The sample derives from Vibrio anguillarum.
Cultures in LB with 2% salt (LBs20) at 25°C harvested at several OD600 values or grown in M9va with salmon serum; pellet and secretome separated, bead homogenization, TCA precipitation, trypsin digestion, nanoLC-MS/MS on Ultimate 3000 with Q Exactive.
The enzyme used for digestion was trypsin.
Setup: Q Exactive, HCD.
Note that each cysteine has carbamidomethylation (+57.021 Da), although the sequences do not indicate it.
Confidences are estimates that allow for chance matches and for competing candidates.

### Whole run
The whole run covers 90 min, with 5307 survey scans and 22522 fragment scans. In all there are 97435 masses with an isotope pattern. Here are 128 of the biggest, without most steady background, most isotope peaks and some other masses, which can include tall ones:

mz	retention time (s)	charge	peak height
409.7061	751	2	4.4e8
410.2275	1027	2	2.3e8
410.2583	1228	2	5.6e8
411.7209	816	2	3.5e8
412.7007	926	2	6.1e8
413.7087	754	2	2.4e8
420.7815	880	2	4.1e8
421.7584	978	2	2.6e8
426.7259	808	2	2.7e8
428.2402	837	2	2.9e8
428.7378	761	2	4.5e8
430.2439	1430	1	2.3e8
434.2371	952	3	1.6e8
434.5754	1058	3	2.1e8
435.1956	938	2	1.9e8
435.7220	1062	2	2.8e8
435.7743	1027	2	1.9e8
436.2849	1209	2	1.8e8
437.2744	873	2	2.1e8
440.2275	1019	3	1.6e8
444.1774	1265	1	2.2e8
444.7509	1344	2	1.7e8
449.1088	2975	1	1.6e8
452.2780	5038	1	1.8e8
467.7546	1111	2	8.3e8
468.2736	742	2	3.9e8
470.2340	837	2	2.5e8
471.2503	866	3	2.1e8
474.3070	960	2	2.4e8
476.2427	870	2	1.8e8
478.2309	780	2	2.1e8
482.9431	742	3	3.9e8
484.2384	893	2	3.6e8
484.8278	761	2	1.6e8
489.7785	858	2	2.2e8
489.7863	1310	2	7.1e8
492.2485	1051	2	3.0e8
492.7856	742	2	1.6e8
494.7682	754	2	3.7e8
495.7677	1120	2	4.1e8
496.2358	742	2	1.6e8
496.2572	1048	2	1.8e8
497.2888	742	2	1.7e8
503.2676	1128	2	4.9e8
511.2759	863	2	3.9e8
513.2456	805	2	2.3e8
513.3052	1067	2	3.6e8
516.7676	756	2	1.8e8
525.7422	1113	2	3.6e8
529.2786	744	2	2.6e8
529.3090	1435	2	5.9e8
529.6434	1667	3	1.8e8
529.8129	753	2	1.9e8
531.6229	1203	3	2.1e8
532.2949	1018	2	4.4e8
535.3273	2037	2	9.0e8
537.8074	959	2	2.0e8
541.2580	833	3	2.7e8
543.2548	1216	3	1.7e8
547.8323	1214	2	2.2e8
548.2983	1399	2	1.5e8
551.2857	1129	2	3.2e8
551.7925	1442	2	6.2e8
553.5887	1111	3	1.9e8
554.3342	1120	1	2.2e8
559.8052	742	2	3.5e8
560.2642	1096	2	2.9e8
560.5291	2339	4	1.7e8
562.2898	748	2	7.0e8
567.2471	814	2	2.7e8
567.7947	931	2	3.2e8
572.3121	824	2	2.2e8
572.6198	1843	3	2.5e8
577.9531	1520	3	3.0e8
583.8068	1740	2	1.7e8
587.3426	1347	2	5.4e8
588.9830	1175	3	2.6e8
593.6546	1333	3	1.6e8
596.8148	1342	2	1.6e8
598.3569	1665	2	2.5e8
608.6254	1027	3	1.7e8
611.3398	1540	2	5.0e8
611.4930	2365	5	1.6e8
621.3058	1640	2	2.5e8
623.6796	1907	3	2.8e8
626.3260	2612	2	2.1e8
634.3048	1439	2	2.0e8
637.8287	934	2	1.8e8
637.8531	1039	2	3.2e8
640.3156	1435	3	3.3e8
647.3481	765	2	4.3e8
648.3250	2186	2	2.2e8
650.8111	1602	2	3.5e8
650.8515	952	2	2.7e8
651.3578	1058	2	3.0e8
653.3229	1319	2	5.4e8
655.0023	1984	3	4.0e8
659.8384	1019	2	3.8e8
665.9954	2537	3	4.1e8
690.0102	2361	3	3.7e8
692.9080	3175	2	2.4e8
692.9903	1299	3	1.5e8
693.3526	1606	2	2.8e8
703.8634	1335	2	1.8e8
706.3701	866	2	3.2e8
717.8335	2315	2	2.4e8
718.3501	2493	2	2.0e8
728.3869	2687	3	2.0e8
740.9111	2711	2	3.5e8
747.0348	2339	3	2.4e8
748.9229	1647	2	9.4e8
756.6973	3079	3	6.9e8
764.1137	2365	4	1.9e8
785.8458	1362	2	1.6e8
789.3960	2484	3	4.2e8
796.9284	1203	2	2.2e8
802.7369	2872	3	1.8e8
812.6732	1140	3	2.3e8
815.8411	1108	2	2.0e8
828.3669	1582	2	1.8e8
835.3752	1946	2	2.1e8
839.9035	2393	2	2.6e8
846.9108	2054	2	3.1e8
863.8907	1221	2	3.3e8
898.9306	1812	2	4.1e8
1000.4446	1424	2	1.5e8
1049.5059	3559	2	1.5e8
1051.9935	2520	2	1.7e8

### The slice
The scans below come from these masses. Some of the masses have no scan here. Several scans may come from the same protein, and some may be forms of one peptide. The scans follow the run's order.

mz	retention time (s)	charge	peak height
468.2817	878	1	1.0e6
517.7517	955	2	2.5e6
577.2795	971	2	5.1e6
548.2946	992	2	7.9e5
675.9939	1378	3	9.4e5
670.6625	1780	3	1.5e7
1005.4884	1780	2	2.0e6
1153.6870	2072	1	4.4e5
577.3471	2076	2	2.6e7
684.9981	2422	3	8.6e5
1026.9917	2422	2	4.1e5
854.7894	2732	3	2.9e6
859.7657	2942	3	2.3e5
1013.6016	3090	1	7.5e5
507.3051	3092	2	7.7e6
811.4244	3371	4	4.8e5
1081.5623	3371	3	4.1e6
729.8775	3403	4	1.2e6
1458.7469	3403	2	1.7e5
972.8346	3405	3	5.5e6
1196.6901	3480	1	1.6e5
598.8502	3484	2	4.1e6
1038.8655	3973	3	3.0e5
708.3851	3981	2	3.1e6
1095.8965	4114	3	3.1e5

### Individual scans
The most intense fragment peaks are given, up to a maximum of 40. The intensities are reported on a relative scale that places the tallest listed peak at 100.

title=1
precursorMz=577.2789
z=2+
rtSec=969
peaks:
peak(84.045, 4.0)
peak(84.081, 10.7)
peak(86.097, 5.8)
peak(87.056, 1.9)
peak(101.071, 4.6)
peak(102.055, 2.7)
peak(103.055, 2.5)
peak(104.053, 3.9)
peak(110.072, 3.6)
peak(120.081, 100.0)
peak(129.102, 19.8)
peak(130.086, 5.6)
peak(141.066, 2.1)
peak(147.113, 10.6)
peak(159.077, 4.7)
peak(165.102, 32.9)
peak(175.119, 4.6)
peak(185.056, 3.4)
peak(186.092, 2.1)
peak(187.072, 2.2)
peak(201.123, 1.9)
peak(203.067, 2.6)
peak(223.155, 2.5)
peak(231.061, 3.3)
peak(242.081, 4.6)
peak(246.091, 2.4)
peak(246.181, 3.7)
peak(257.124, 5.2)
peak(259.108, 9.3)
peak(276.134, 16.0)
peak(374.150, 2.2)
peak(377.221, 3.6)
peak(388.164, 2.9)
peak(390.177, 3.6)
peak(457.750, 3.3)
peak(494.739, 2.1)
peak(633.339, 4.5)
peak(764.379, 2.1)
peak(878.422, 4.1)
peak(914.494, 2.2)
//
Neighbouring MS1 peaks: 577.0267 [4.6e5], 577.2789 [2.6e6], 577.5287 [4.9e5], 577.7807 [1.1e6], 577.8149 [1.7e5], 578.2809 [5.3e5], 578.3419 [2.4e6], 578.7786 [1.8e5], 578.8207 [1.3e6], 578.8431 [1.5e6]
Plausible peptides:
1. FQNMGAQMVK - 0.99
From: Chaperonin GroEL (groL, A0ABD4KMS5)
Fragment matches:
147.113 → y1+
246.181 → y2+
377.221 → y3+
633.339 → y6+
764.379 → y7+
878.422 → y8+
276.134 → b2+
390.177 → b3+
129.102 → y1-H2O+
130.086 → y1-NH3+
259.108 → b2-NH3+
246.091 → int NM
257.124 → int GAQ
374.150 → int QNM
388.164 → int MGAQ
84.045 → Q-NH3 immonium
84.081 → K-NH3 immonium
87.056 → N immonium
101.071 → Q immonium
104.053 → M immonium
120.081 → F immonium

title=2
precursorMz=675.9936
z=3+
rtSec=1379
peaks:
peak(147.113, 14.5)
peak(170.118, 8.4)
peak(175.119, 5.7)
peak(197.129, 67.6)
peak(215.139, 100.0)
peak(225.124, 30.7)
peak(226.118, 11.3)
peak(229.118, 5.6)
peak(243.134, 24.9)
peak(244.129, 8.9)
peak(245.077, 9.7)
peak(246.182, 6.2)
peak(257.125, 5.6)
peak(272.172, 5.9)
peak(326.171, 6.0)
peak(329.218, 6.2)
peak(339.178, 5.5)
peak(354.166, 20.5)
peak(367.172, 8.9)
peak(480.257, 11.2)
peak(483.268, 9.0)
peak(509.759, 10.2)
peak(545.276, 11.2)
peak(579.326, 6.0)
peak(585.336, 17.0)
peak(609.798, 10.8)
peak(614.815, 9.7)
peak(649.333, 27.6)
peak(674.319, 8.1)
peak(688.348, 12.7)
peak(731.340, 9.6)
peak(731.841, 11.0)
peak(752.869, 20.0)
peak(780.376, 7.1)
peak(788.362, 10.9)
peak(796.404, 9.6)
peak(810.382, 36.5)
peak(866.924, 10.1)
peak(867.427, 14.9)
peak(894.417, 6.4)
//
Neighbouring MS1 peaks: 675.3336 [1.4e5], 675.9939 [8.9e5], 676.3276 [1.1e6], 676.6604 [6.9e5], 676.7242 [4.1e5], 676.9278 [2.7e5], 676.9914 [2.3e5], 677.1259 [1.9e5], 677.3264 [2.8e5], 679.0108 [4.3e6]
Plausible peptides:
1. EIELEDKFQNMGAQM(+15.99)VK - 0.90
From: Chaperonin GroEL (groL, A0ABD4KMS5)
Fragment matches:
147.113 → y1+
246.182 → y2+
649.333 → y6+
780.376 → y7+
894.417 → y8+
243.134 → b2+
329.218 → y3-CH4SO+
585.336 → y6-CH4SO+
225.124 → b2-H2O+
354.166 → b3-H2O+
215.139 → a2+
257.125 → int GAQ
Apparently also in the isolation window: TGAHLVSTHNAEENNALDEFTQWSSRPNPR, charge 5, m/z 676.52; its peaks: y1+ 175.119, y2+ 272.172, b4+ 367.172, b5+ 480.257, y4+ 483.268, b6+ 579.326

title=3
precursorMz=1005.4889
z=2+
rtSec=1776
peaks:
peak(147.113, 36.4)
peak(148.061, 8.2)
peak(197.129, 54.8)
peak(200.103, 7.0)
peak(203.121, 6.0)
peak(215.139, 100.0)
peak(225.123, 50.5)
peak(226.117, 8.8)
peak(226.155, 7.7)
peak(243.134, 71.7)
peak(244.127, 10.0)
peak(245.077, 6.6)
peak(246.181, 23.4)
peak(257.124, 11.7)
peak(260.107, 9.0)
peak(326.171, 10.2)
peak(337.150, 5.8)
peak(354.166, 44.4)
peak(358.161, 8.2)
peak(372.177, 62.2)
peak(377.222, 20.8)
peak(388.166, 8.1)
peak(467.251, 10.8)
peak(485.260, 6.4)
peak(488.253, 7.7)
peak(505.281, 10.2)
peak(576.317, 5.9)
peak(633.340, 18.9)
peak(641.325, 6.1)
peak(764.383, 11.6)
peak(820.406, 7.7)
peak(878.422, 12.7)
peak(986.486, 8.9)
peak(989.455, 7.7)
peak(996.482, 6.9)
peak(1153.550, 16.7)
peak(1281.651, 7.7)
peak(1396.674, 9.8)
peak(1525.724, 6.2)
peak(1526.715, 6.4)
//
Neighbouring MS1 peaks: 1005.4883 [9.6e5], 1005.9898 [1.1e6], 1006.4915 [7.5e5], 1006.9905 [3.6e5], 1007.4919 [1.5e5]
Compared with scan 2, the neutral mass is about 16.00 Da lighter. The peaks in common include that scan's b2+, y1+ and y2+. Shifted by that mass: that scan's y6+ to 633.340, y7+ to 764.383, y8+ to 878.422.
Plausible peptides:
1. EIELEDKFQNMGAQMVK - 0.99
From: Chaperonin GroEL (groL, A0ABD4KMS5)
Fragment matches:
147.113 → y1+
246.181 → y2+
377.222 → y3+
505.281 → y4+
576.317 → y5+
633.340 → y6+
764.383 → y7+
878.422 → y8+
1153.550 → y10+
1281.651 → y11+
641.325 → y11++
1396.674 → y12+
1525.724 → y13+
243.134 → b2+
372.177 → b3+
485.260 → b4+
488.253 → y4-NH3+
989.455 → y9-NH3+
225.123 → b2-H2O+
354.166 → b3-H2O+
467.251 → b4-H2O+
986.486 → b8-H2O+
215.139 → a2+
996.482 → parent-H2O++
200.103 → int AQ
244.127 → int DK
245.077 → int ED
257.124 → int GAQ
260.107 → int QM
358.161 → int LED
388.166 → int MGAQ
1526.715 → y13+ 13C

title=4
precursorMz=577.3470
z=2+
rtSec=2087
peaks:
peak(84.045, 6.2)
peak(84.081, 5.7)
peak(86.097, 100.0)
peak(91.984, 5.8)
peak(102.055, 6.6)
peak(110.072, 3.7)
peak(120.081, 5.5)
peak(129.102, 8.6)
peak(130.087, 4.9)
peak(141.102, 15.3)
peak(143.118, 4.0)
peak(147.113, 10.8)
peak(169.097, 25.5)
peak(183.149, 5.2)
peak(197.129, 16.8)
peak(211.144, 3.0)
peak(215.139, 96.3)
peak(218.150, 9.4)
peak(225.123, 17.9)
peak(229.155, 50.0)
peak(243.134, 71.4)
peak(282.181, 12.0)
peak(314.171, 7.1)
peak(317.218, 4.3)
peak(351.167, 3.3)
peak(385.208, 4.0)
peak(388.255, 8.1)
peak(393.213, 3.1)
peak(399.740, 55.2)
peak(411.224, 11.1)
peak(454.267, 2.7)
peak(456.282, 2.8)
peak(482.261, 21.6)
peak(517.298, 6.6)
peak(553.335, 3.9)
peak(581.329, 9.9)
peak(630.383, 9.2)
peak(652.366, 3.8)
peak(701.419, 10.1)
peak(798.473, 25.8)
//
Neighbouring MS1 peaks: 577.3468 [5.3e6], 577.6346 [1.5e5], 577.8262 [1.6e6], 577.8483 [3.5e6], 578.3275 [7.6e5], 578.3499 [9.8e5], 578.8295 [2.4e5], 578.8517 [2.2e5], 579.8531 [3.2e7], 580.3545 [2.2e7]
Plausible peptides:
1. ELLPALEAVAK - 0.99
From: Chaperonin GroEL (groL, A0ABD4KMS5)
Fragment matches:
147.113 → y1+
218.150 → y2+
317.218 → y3+
388.255 → y4+
517.298 → y5+
630.383 → y6+
701.419 → y7+
798.473 → y8+
399.740 → y8++
456.282 → y9++
243.134 → b2+
129.102 → y1-H2O+
130.087 → y1-NH3+
225.123 → b2-H2O+
102.055 → a1+
215.139 → a2+
141.102 → int PA-CO
169.097 → int PA
183.149 → int LP-CO
211.144 → int LP
282.181 → int LPA
314.171 → int ALE
385.208 → int ALEA
411.224 → int PALE
482.261 → int PALEA
581.329 → int PALEAV
84.045 → E-H2O immonium
84.081 → K-NH3 immonium
86.097 → L/I immonium

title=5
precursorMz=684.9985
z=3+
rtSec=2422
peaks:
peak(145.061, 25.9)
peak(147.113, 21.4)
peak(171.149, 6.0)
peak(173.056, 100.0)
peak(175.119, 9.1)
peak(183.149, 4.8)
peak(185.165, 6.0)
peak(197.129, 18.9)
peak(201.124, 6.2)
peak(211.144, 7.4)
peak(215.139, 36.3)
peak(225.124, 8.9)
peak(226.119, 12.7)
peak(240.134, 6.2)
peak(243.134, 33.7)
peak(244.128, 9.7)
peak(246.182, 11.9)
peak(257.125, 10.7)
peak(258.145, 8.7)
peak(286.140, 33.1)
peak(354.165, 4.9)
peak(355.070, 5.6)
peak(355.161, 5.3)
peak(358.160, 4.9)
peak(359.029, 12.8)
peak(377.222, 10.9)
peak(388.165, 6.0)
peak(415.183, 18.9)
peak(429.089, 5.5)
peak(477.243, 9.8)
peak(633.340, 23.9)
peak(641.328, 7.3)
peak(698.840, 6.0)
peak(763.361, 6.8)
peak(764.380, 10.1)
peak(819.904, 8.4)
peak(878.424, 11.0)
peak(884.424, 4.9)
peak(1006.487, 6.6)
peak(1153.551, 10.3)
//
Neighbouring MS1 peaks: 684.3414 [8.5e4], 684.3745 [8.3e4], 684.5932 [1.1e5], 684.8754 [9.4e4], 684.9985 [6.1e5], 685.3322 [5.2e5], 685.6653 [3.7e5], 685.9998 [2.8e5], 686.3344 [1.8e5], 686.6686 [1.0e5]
Compared with scan 3, this peptide measures about 43.01 Da heavier. Shared peaks include that scan's y1+, y2+, y3+, y6+, y7+, y8+, y10+ and y11++. Shifted by that mass: that scan's b2+ to 286.140, b3+ to 415.183.
Plausible peptides:
1. (+43.01)-EIELEDKFQNMGAQMVK - 0.90
From: Chaperonin GroEL (groL, A0ABD4KMS5)
Fragment matches:
147.113 → y1+
246.182 → y2+
377.222 → y3+
633.340 → y6+
764.380 → y7+
878.424 → y8+
1006.487 → y9+
1153.551 → y10+
641.328 → y11++
698.840 → y12++
763.361 → y13++
819.904 → y14++
884.424 → y15++
173.056 → b1+
286.140 → b2+
415.183 → b3+
145.061 → a1+
258.145 → a2+
215.139 → int IE-CO
225.124 → int IE-H2O
243.134 → int IE
244.128 → int DK
257.125 → int GAQ
358.160 → int LED
388.165 → int MGAQ

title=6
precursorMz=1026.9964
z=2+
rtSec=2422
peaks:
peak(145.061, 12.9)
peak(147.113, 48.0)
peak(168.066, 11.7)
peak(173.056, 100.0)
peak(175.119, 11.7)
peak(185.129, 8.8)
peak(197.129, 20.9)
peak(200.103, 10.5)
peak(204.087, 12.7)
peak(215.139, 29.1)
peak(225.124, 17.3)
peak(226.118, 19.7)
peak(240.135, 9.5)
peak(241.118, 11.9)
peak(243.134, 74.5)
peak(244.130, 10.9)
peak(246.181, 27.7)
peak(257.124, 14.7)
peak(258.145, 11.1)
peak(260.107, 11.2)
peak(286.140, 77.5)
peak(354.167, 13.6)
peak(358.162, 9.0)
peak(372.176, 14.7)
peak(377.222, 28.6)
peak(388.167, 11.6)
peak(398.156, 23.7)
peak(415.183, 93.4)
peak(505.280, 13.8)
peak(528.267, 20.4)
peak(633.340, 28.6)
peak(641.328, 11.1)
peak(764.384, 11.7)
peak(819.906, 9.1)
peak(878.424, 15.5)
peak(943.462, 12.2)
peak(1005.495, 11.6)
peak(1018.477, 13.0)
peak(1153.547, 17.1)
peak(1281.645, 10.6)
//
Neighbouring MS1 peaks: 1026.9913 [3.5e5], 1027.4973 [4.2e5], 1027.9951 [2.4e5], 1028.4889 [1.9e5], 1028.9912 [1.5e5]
Same neutral mass as scan 5, in a different charge state and at about the same time. The peaks in common include that scan's y2+, y3+, y6+, y7+, y8+, y10+, y11++ and y14++.
Plausible peptides:
1. (+43.01)-EIELEDKFQNMGAQMVK - 0.90
From: Chaperonin GroEL (groL, A0ABD4KMS5)
Fragment matches:
147.113 → y1+
246.181 → y2+
377.222 → y3+
505.280 → y4+
633.340 → y6+
764.384 → y7+
878.424 → y8+
1153.547 → y10+
1281.645 → y11+
641.328 → y11++
819.906 → y14++
173.056 → b1+
286.140 → b2+
415.183 → b3+
528.267 → b4+
145.061 → a1+
258.145 → a2+
1018.477 → parent-NH3++
200.103 → int AQ
215.139 → int IE-CO
225.124 → int IE-H2O
243.134 → int IE
244.130 → int DK
257.124 → int GAQ
260.107 → int QM
354.167 → int ELE-H2O
358.162 → int LED
372.176 → int ELE
388.167 → int MGAQ

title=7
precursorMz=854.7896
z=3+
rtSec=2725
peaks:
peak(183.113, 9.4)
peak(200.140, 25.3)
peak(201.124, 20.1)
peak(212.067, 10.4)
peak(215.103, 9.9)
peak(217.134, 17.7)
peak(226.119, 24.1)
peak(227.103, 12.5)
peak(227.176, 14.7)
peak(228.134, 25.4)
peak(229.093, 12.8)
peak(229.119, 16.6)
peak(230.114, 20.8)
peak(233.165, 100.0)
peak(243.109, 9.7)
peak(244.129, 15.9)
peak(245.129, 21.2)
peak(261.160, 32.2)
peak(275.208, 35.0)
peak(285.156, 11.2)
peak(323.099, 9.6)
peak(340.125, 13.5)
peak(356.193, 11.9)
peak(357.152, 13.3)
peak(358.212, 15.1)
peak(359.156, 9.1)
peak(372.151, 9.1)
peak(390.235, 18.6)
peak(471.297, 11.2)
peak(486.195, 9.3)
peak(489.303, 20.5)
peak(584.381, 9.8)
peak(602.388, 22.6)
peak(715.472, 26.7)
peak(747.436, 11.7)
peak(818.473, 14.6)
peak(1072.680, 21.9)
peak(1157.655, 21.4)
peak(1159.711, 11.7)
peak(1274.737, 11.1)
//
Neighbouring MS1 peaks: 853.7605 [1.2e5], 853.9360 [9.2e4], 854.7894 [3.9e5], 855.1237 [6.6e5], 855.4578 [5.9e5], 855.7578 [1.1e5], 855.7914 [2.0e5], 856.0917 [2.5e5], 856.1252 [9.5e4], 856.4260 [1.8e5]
Plausible peptides:
1. FINNQEAGSVDLDSPFILLVDKK - 0.90
From: Chaperonin GroEL (groL, A0ABD4KMS5)
Fragment matches:
275.208 → y2+
390.235 → y3+
489.303 → y4+
602.388 → y5+
715.472 → y6+
1072.680 → y9+
1159.711 → y10+
1274.737 → y11+
261.160 → b2+
471.297 → y4-H2O+
584.381 → y5-H2O+
233.165 → a2+
200.140 → int IN-CO
201.124 → int DL-CO
215.103 → int VD
217.134 → int PF-CO
227.176 → int IL
228.134 → int IN
229.093 → int NN
229.119 → int DL
243.109 → int NQ
244.129 → int DK
245.129 → int PF
357.152 → int NNQ
358.212 → int PFI
359.156 → int GSVD
372.151 → int NQE
486.195 → int NNQE

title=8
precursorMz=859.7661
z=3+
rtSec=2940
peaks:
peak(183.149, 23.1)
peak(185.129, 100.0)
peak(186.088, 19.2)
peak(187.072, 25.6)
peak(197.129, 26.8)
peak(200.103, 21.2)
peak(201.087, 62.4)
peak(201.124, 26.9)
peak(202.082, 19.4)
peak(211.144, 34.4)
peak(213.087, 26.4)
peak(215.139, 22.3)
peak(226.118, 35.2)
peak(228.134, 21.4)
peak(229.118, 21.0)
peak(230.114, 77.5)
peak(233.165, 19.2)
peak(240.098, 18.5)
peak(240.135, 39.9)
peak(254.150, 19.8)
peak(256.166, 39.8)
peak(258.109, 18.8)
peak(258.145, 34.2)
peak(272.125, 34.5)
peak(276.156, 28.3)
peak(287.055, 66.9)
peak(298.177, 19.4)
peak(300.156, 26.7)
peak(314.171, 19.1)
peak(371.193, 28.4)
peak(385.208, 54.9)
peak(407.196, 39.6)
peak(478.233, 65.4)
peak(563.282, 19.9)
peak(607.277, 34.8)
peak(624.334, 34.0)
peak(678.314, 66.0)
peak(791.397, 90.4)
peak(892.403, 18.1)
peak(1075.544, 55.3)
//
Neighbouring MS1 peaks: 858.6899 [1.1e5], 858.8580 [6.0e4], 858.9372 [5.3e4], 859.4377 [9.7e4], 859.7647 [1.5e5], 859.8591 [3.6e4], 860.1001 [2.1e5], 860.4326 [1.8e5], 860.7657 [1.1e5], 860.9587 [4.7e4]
Plausible peptides:
1. AIAQ(+0.98)VGTISANSDSSVGNIIAEAMEK - 0.90
From: Chaperonin GroEL (groL, A0ABD4KMS5)
Fragment matches:
276.156 → y2+
407.196 → y3+
478.233 → y4+
607.277 → y5+
678.314 → y6+
791.397 → y7+
1075.544 → y10+
185.129 → b2+
256.166 → b3+
385.208 → b4+
258.145 → y2-H2O+
624.334 → b7-H2O+
186.088 → int AN
197.129 → int TI-H2O
201.087 → int AQ(+0.98)
201.124 → int IS
202.082 → int NS
215.139 → int TI
228.134 → int NI
229.118 → int Q(+0.98)V
272.125 → int AEA
300.156 → int AQ(+0.98)V
314.171 → int IAQ(+0.98)

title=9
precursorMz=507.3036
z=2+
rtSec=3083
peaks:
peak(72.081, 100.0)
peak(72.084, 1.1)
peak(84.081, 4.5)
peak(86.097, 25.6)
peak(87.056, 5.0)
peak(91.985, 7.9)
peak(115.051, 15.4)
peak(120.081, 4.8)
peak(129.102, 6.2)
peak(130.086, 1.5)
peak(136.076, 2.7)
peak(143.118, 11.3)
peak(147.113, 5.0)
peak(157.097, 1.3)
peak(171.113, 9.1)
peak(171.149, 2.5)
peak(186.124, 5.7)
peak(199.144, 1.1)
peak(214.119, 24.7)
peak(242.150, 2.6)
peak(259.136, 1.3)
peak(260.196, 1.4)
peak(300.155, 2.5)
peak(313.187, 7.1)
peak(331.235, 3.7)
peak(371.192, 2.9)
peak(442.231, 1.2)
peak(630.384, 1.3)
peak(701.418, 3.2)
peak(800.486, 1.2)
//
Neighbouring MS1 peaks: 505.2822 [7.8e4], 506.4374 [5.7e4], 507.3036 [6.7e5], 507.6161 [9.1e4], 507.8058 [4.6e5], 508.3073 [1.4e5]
Plausible peptides:
1. (+43.01)-AVVAAVEALK - 0.85
From: Chaperonin GroEL (groL, A0ABD4KMS5)
Fragment matches:
147.113 → y1+
260.196 → y2+
331.235 → y3+
630.384 → y6+
701.418 → y7+
800.486 → y8+
115.051 → b1+
214.119 → b2+
313.187 → b3+
129.102 → y1-H2O+
130.086 → y1-NH3+
87.056 → a1+
186.124 → a2+
143.118 → int VA-CO
171.113 → int VA
171.149 → int VV-CO
199.144 → int VV
242.150 → int VAA
300.155 → int AVE
371.192 → int AAVE
72.081 → V immonium
84.081 → K-NH3 immonium
86.097 → L/I immonium

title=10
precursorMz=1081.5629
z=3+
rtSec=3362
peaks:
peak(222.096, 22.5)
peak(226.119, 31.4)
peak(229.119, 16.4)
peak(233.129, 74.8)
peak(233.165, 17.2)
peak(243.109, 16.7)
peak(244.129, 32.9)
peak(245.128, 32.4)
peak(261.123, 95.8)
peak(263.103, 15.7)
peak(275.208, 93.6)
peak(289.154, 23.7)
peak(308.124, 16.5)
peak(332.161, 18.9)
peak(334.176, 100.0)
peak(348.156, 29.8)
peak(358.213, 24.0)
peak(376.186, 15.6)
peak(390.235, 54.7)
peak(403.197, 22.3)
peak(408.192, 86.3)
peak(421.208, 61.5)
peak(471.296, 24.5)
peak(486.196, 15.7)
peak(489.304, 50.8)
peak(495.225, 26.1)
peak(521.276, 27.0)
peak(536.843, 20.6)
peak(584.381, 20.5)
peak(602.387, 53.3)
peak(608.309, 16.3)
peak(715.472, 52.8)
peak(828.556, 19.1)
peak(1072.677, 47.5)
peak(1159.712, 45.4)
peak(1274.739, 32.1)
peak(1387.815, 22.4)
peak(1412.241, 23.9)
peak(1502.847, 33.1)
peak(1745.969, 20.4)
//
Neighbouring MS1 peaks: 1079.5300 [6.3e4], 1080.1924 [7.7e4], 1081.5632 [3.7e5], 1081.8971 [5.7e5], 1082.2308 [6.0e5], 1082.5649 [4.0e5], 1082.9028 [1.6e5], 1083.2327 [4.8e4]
Relative to scan 7, the neutral mass is about 680.32 Da heavier. Shared peaks include scan 7's y2+, y3+, y4+, y5+, y6+, y9+, y10+ and y11+.
Plausible peptides:
1. GYLSPYFINNQEAGSVDLDSPFILLVDKK - 0.99
From: Chaperonin GroEL (groL, A0ABD4KMS5)
Fragment matches:
275.208 → y2+
390.235 → y3+
489.304 → y4+
602.387 → y5+
715.472 → y6+
828.556 → y7+
1072.677 → y9+
536.843 → y9++
1159.712 → y10+
1274.739 → y11+
1387.815 → y12+
1502.847 → y13+
1745.969 → y16+
334.176 → b3+
421.208 → b4+
471.296 → y4-H2O+
584.381 → y5-H2O+
403.197 → b4-H2O+
229.119 → int DL
233.129 → int PY-CO
243.109 → int NQ
244.129 → int DK
245.128 → int PF
261.123 → int PY
332.161 → int SPF
348.156 → int SPY
358.213 → int PFI
408.192 → int PYF
486.196 → int NNQE
495.225 → int SPYF
521.276 → int PYFI

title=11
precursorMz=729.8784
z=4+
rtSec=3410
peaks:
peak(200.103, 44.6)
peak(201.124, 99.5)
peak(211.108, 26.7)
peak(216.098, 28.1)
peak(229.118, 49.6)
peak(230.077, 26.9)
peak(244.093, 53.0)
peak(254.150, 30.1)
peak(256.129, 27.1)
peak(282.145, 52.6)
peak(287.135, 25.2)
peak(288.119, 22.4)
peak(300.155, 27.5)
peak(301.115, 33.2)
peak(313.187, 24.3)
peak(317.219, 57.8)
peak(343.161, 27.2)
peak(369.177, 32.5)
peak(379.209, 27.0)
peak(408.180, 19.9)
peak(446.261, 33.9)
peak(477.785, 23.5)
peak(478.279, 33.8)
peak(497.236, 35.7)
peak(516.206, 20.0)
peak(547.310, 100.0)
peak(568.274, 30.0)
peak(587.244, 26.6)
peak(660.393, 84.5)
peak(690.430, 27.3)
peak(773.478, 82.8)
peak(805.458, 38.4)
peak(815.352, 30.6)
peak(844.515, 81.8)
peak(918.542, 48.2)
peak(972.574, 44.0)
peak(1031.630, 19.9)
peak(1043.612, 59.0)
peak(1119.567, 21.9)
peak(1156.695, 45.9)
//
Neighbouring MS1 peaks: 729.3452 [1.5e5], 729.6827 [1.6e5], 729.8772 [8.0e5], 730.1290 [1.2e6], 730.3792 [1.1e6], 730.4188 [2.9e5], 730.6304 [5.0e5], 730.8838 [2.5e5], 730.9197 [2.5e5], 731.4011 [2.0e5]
Plausible peptides:
1. EVASQANDAAGDGTTTATVLAQAIITEGLK - 0.90
From: Chaperonin GroEL (groL, A0ABD4KMS5)
Fragment matches:
317.219 → y3+
446.261 → y4+
547.310 → y5+
660.393 → y6+
773.478 → y7+
844.515 → y8+
972.574 → y9+
1043.612 → y10+
1156.695 → y11+
229.118 → b2+
300.155 → b3+
815.352 → b8+
477.785 → y9-H2O++
478.279 → y9-NH3++
211.108 → b2-H2O+
282.145 → b3-H2O+
369.177 → b4-H2O+
497.236 → b5-H2O+
568.274 → b6-H2O+
201.124 → a2+
200.103 → int QA
216.098 → int SQ
230.077 → int ND
244.093 → int AGD
287.135 → int ASQ
288.119 → int TEG
301.115 → int AND
313.187 → int LAQ
Apparently also in the isolation window: LGGNSLLDLVVFGR, charge 2, m/z 730.42; its peaks: y3+ 379.209, y6+ 690.430, y7+ 805.458, y8+ 918.542, y9+ 1031.630

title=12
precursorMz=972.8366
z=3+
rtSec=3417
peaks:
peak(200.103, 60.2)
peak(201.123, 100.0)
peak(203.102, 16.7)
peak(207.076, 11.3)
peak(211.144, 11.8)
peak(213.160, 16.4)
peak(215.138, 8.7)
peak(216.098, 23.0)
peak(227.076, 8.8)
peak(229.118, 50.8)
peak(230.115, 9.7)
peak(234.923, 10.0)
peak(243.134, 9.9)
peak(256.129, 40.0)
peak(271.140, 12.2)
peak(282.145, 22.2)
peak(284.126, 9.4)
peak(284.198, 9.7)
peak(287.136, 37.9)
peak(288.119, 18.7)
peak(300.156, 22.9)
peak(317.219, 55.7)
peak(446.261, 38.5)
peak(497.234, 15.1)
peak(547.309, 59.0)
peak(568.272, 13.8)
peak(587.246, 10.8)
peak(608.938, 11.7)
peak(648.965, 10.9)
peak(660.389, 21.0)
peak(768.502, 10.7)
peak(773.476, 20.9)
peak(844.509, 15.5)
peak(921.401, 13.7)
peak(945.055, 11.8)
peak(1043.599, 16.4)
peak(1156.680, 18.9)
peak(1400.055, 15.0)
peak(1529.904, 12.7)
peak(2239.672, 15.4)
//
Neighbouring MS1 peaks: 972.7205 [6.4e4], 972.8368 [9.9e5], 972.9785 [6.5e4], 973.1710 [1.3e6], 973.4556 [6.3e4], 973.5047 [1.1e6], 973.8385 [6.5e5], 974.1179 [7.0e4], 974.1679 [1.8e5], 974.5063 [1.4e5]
Same neutral mass as scan 11, at another charge and at about the same time. Shared peaks include that scan's b2+, b3+, y3+, y4+, y5+, y6+, y7+ and y8+.
Plausible peptides:
1. EVASQANDAAGDGTTTATVLAQAIITEGLK - 0.90
From: Chaperonin GroEL (groL, A0ABD4KMS5)
Fragment matches:
317.219 → y3+
446.261 → y4+
547.309 → y5+
660.389 → y6+
773.476 → y7+
844.509 → y8+
229.118 → b2+
300.156 → b3+
282.145 → b3-H2O+
497.234 → b5-H2O+
568.272 → b6-H2O+
201.123 → a2+
200.103 → int QA
203.102 → int TT
213.160 → int VL
215.138 → int IT
216.098 → int SQ
271.140 → int AQA
284.198 → int VLA
287.136 → int ASQ
288.119 → int TEG

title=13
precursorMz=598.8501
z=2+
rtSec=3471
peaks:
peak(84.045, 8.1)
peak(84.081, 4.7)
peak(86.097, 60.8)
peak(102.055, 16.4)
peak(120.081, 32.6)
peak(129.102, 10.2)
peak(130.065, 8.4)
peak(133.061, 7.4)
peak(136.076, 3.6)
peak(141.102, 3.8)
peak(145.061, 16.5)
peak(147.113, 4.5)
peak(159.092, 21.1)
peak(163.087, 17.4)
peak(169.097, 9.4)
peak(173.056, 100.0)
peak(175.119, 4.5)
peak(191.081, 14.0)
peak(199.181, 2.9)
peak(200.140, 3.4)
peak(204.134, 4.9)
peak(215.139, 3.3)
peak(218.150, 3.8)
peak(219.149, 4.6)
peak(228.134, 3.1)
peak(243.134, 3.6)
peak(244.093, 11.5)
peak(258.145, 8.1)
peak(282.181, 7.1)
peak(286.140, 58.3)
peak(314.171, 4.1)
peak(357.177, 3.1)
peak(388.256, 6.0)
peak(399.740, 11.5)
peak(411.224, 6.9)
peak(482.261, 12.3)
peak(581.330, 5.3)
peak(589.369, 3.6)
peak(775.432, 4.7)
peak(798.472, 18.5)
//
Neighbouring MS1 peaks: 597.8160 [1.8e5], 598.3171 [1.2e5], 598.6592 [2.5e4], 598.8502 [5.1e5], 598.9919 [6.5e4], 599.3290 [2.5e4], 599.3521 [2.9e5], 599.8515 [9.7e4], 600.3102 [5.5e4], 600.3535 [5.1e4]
Compared with scan 4, the neutral mass is about 43.01 Da heavier. The peaks in common include scan 4's y1+, y2+, y4+, y8+ and y8++. Moved by the same mass: scan 4's b2+ to 286.140.
Plausible peptides:
1. (+43.01)-ELLPALEAVAK - 0.90
From: Chaperonin GroEL (groL, A0ABD4KMS5)
Fragment matches:
147.113 → y1+
218.150 → y2+
388.256 → y4+
798.472 → y8+
399.740 → y8++
173.056 → b1+
286.140 → b2+
129.102 → y1-H2O+
200.140 → y2-H2O+
145.061 → a1+
258.145 → a2+
141.102 → int PA-CO
169.097 → int PA
215.139 → int LE-CO
243.134 → int LE
282.181 → int LPA
314.171 → int ALE
411.224 → int PALE
482.261 → int PALEA
581.330 → int PALEAV
84.045 → E-H2O immonium
84.081 → K-NH3 immonium
86.097 → L/I immonium
102.055 → E immonium

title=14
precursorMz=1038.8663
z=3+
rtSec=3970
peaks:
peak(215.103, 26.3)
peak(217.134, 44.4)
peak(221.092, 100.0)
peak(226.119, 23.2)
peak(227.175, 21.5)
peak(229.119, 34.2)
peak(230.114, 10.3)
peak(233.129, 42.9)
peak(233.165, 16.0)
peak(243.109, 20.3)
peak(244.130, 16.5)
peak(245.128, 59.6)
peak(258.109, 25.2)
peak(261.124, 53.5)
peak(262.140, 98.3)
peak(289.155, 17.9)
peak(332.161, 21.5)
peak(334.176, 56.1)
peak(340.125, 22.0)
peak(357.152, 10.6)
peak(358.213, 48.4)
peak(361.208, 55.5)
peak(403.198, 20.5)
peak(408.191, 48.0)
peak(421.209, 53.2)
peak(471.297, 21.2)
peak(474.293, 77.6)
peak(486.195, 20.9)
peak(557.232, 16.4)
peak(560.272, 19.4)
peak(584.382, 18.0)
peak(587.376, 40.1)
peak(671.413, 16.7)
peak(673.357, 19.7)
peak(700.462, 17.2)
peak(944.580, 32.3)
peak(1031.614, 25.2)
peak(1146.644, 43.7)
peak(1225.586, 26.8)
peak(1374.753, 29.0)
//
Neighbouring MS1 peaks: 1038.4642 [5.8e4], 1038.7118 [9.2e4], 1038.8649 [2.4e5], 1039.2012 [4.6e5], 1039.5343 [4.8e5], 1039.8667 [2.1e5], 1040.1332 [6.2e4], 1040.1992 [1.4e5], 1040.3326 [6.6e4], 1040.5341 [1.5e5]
Relative to scan 10, the neutral mass is about 128.09 Da lighter. The peaks in common include that scan's b3+ and b4+. Moved by the same mass: scan 10's y3+ to 262.140 (y2+ here), y4+ to 361.208 (y3+ here), y5+ to 474.293 (y4+ here), y6+ to 587.376 (y5+ here), y7+ to 700.462 (y6+ here).
Plausible peptides:
1. GYLSPYFINNQEAGSVDLDSPFILLVDK - 0.90
From: Chaperonin GroEL (groL, A0ABD4KMS5)
Fragment matches:
262.140 → y2+
361.208 → y3+
474.293 → y4+
587.376 → y5+
700.462 → y6+
944.580 → y8+
1031.614 → y9+
1146.644 → y10+
1374.753 → y12+
221.092 → b2+
334.176 → b3+
421.209 → b4+
244.130 → y2-H2O+
403.198 → b4-H2O+
215.103 → int VD
217.134 → int PF-CO
227.175 → int IL
229.119 → int DL
230.114 → int QE-CO
233.129 → int PY-CO
243.109 → int NQ
245.128 → int PF
258.109 → int QE
261.124 → int PY
332.161 → int SPF
357.152 → int NNQ
358.213 → int PFI
408.191 → int PYF
471.297 → int PFIL
486.195 → int NNQE
584.382 → int PFILL

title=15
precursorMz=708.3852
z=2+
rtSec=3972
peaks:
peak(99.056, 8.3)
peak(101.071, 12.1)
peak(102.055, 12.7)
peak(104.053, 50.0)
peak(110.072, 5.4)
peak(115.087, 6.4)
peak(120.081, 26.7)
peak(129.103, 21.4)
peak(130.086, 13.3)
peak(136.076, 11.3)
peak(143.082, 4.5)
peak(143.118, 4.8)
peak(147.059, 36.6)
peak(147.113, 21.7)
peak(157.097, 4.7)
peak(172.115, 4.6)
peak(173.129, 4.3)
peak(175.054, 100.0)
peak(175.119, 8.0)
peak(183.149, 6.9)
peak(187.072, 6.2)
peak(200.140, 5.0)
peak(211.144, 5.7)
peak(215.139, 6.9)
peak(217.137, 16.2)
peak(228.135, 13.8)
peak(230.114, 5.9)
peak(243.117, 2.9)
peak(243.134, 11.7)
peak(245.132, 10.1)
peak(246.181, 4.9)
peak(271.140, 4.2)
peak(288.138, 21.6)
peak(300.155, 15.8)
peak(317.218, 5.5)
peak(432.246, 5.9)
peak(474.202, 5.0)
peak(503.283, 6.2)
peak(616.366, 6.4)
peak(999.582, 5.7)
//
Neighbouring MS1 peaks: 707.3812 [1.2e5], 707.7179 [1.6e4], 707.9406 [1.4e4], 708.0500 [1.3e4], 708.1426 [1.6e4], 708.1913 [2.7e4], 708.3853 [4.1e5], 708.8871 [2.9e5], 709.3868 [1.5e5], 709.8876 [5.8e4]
Plausible peptides:
1. (+43.01)-MLEGVNILADAVK - 0.90
From: Chaperonin GroEL (groL, A0ABD4KMS5)
Fragment matches:
147.113 → y1+
246.181 → y2+
317.218 → y3+
432.246 → y4+
503.283 → y5+
616.366 → y6+
999.582 → y10+
175.054 → b1+
288.138 → b2+
474.202 → b4+
129.103 → y1-H2O+
130.086 → y1-NH3+
147.059 → a1+
157.097 → int GV
187.072 → int EG
200.140 → int NI-CO
215.139 → int LE-CO
228.135 → int NI
243.134 → int LE
271.140 → int GVN
300.155 → int LEG
102.055 → E immonium
104.053 → M immonium

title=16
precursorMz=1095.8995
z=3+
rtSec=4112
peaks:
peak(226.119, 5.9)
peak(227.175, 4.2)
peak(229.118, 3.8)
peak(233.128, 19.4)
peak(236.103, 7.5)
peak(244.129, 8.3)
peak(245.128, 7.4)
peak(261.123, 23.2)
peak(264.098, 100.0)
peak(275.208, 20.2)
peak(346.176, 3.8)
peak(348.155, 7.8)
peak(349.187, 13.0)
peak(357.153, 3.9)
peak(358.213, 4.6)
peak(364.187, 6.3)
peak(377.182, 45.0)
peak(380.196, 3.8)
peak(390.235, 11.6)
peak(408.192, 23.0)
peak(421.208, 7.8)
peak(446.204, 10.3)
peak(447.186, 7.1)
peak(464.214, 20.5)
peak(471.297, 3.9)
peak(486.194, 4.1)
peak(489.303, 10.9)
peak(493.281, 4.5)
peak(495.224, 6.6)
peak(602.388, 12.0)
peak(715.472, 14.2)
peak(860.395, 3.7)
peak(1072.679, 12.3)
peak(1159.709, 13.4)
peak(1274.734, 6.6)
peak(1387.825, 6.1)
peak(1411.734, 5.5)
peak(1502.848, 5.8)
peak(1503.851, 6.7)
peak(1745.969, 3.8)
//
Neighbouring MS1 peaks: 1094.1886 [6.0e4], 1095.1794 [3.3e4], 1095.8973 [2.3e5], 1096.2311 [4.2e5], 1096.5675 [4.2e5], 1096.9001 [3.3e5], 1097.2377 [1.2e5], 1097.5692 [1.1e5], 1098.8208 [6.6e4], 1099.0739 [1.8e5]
Compared with scan 10, this peptide measures about 43.01 Da heavier. Recurring here: scan 10's y5+, y6+, y9+, y10+, y11+, y12+, y13+ and y16+. Moved by the same mass: scan 10's b3+ to 377.182, b4+ to 464.214.
Plausible peptides:
1. (+43.01)-GYLSPYFINNQEAGSVDLDSPFILLVDKK - 0.85
From: Chaperonin GroEL (groL, A0ABD4KMS5)
Fragment matches:
275.208 → y2+
390.235 → y3+
489.303 → y4+
602.388 → y5+
715.472 → y6+
1072.679 → y9+
1159.709 → y10+
1274.734 → y11+
1387.825 → y12+
1502.848 → y13+
1745.969 → y16+
1411.734 → y25++
264.098 → b2+
377.182 → b3+
464.214 → b4+
471.297 → y4-H2O+
446.204 → b4-H2O+
236.103 → a2+
349.187 → a3+
227.175 → int IL
229.118 → int DL
233.128 → int PY-CO
244.129 → int DK
245.128 → int PF
261.123 → int PY
346.176 → int YLS-H2O
348.155 → int SPY
357.153 → int NNQ
358.213 → int PFI
364.187 → int YLS
408.192 → int PYF
447.186 → int DSPF
486.194 → int NNQE
495.224 → int SPYF
1503.851 → y13+ 13C

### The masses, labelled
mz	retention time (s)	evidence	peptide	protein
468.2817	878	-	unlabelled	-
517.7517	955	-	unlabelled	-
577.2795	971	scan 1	FQNMGAQMVK	groL
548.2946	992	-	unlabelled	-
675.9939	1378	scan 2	EIELEDKFQNMGAQM(+15.99)VK	groL
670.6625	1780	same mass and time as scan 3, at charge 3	EIELEDKFQNMGAQMVK	groL
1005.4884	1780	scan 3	EIELEDKFQNMGAQMVK	groL
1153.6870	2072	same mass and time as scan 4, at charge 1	ELLPALEAVAK	groL
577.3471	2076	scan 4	ELLPALEAVAK	groL
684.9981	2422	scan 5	(+43.01)-EIELEDKFQNMGAQMVK	groL
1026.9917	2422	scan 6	(+43.01)-EIELEDKFQNMGAQMVK	groL
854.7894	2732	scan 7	FINNQEAGSVDLDSPFILLVDKK	groL
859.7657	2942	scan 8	AIAQ(+0.98)VGTISANSDSSVGNIIAEAMEK	groL
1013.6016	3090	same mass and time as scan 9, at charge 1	(+43.01)-AVVAAVEALK	groL
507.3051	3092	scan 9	(+43.01)-AVVAAVEALK	groL
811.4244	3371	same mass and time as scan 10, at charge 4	GYLSPYFINNQEAGSVDLDSPFILLVDKK	groL
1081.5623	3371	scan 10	GYLSPYFINNQEAGSVDLDSPFILLVDKK	groL
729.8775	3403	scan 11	EVASQANDAAGDGTTTATVLAQAIITEGLK	groL
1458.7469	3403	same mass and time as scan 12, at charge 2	EVASQANDAAGDGTTTATVLAQAIITEGLK	groL
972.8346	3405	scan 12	EVASQANDAAGDGTTTATVLAQAIITEGLK	groL
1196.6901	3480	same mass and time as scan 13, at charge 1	(+43.01)-ELLPALEAVAK	groL
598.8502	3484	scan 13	(+43.01)-ELLPALEAVAK	groL
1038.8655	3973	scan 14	GYLSPYFINNQEAGSVDLDSPFILLVDK	groL
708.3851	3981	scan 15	(+43.01)-MLEGVNILADAVK	groL
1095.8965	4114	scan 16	(+43.01)-GYLSPYFINNQEAGSVDLDSPFILLVDKK	groL

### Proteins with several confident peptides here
- Scans 1, 2, 3, 4, 5, 6, 7, 8, 9, 10, 11, 12, 13, 14, 15 and 16: 10 peptides of Chaperonin GroEL (groL, A0ABD4KMS5). These scans cover residues 16-28, 59-105, 123-132, 143-168, 198-226 and 232-242 of its 544 residues.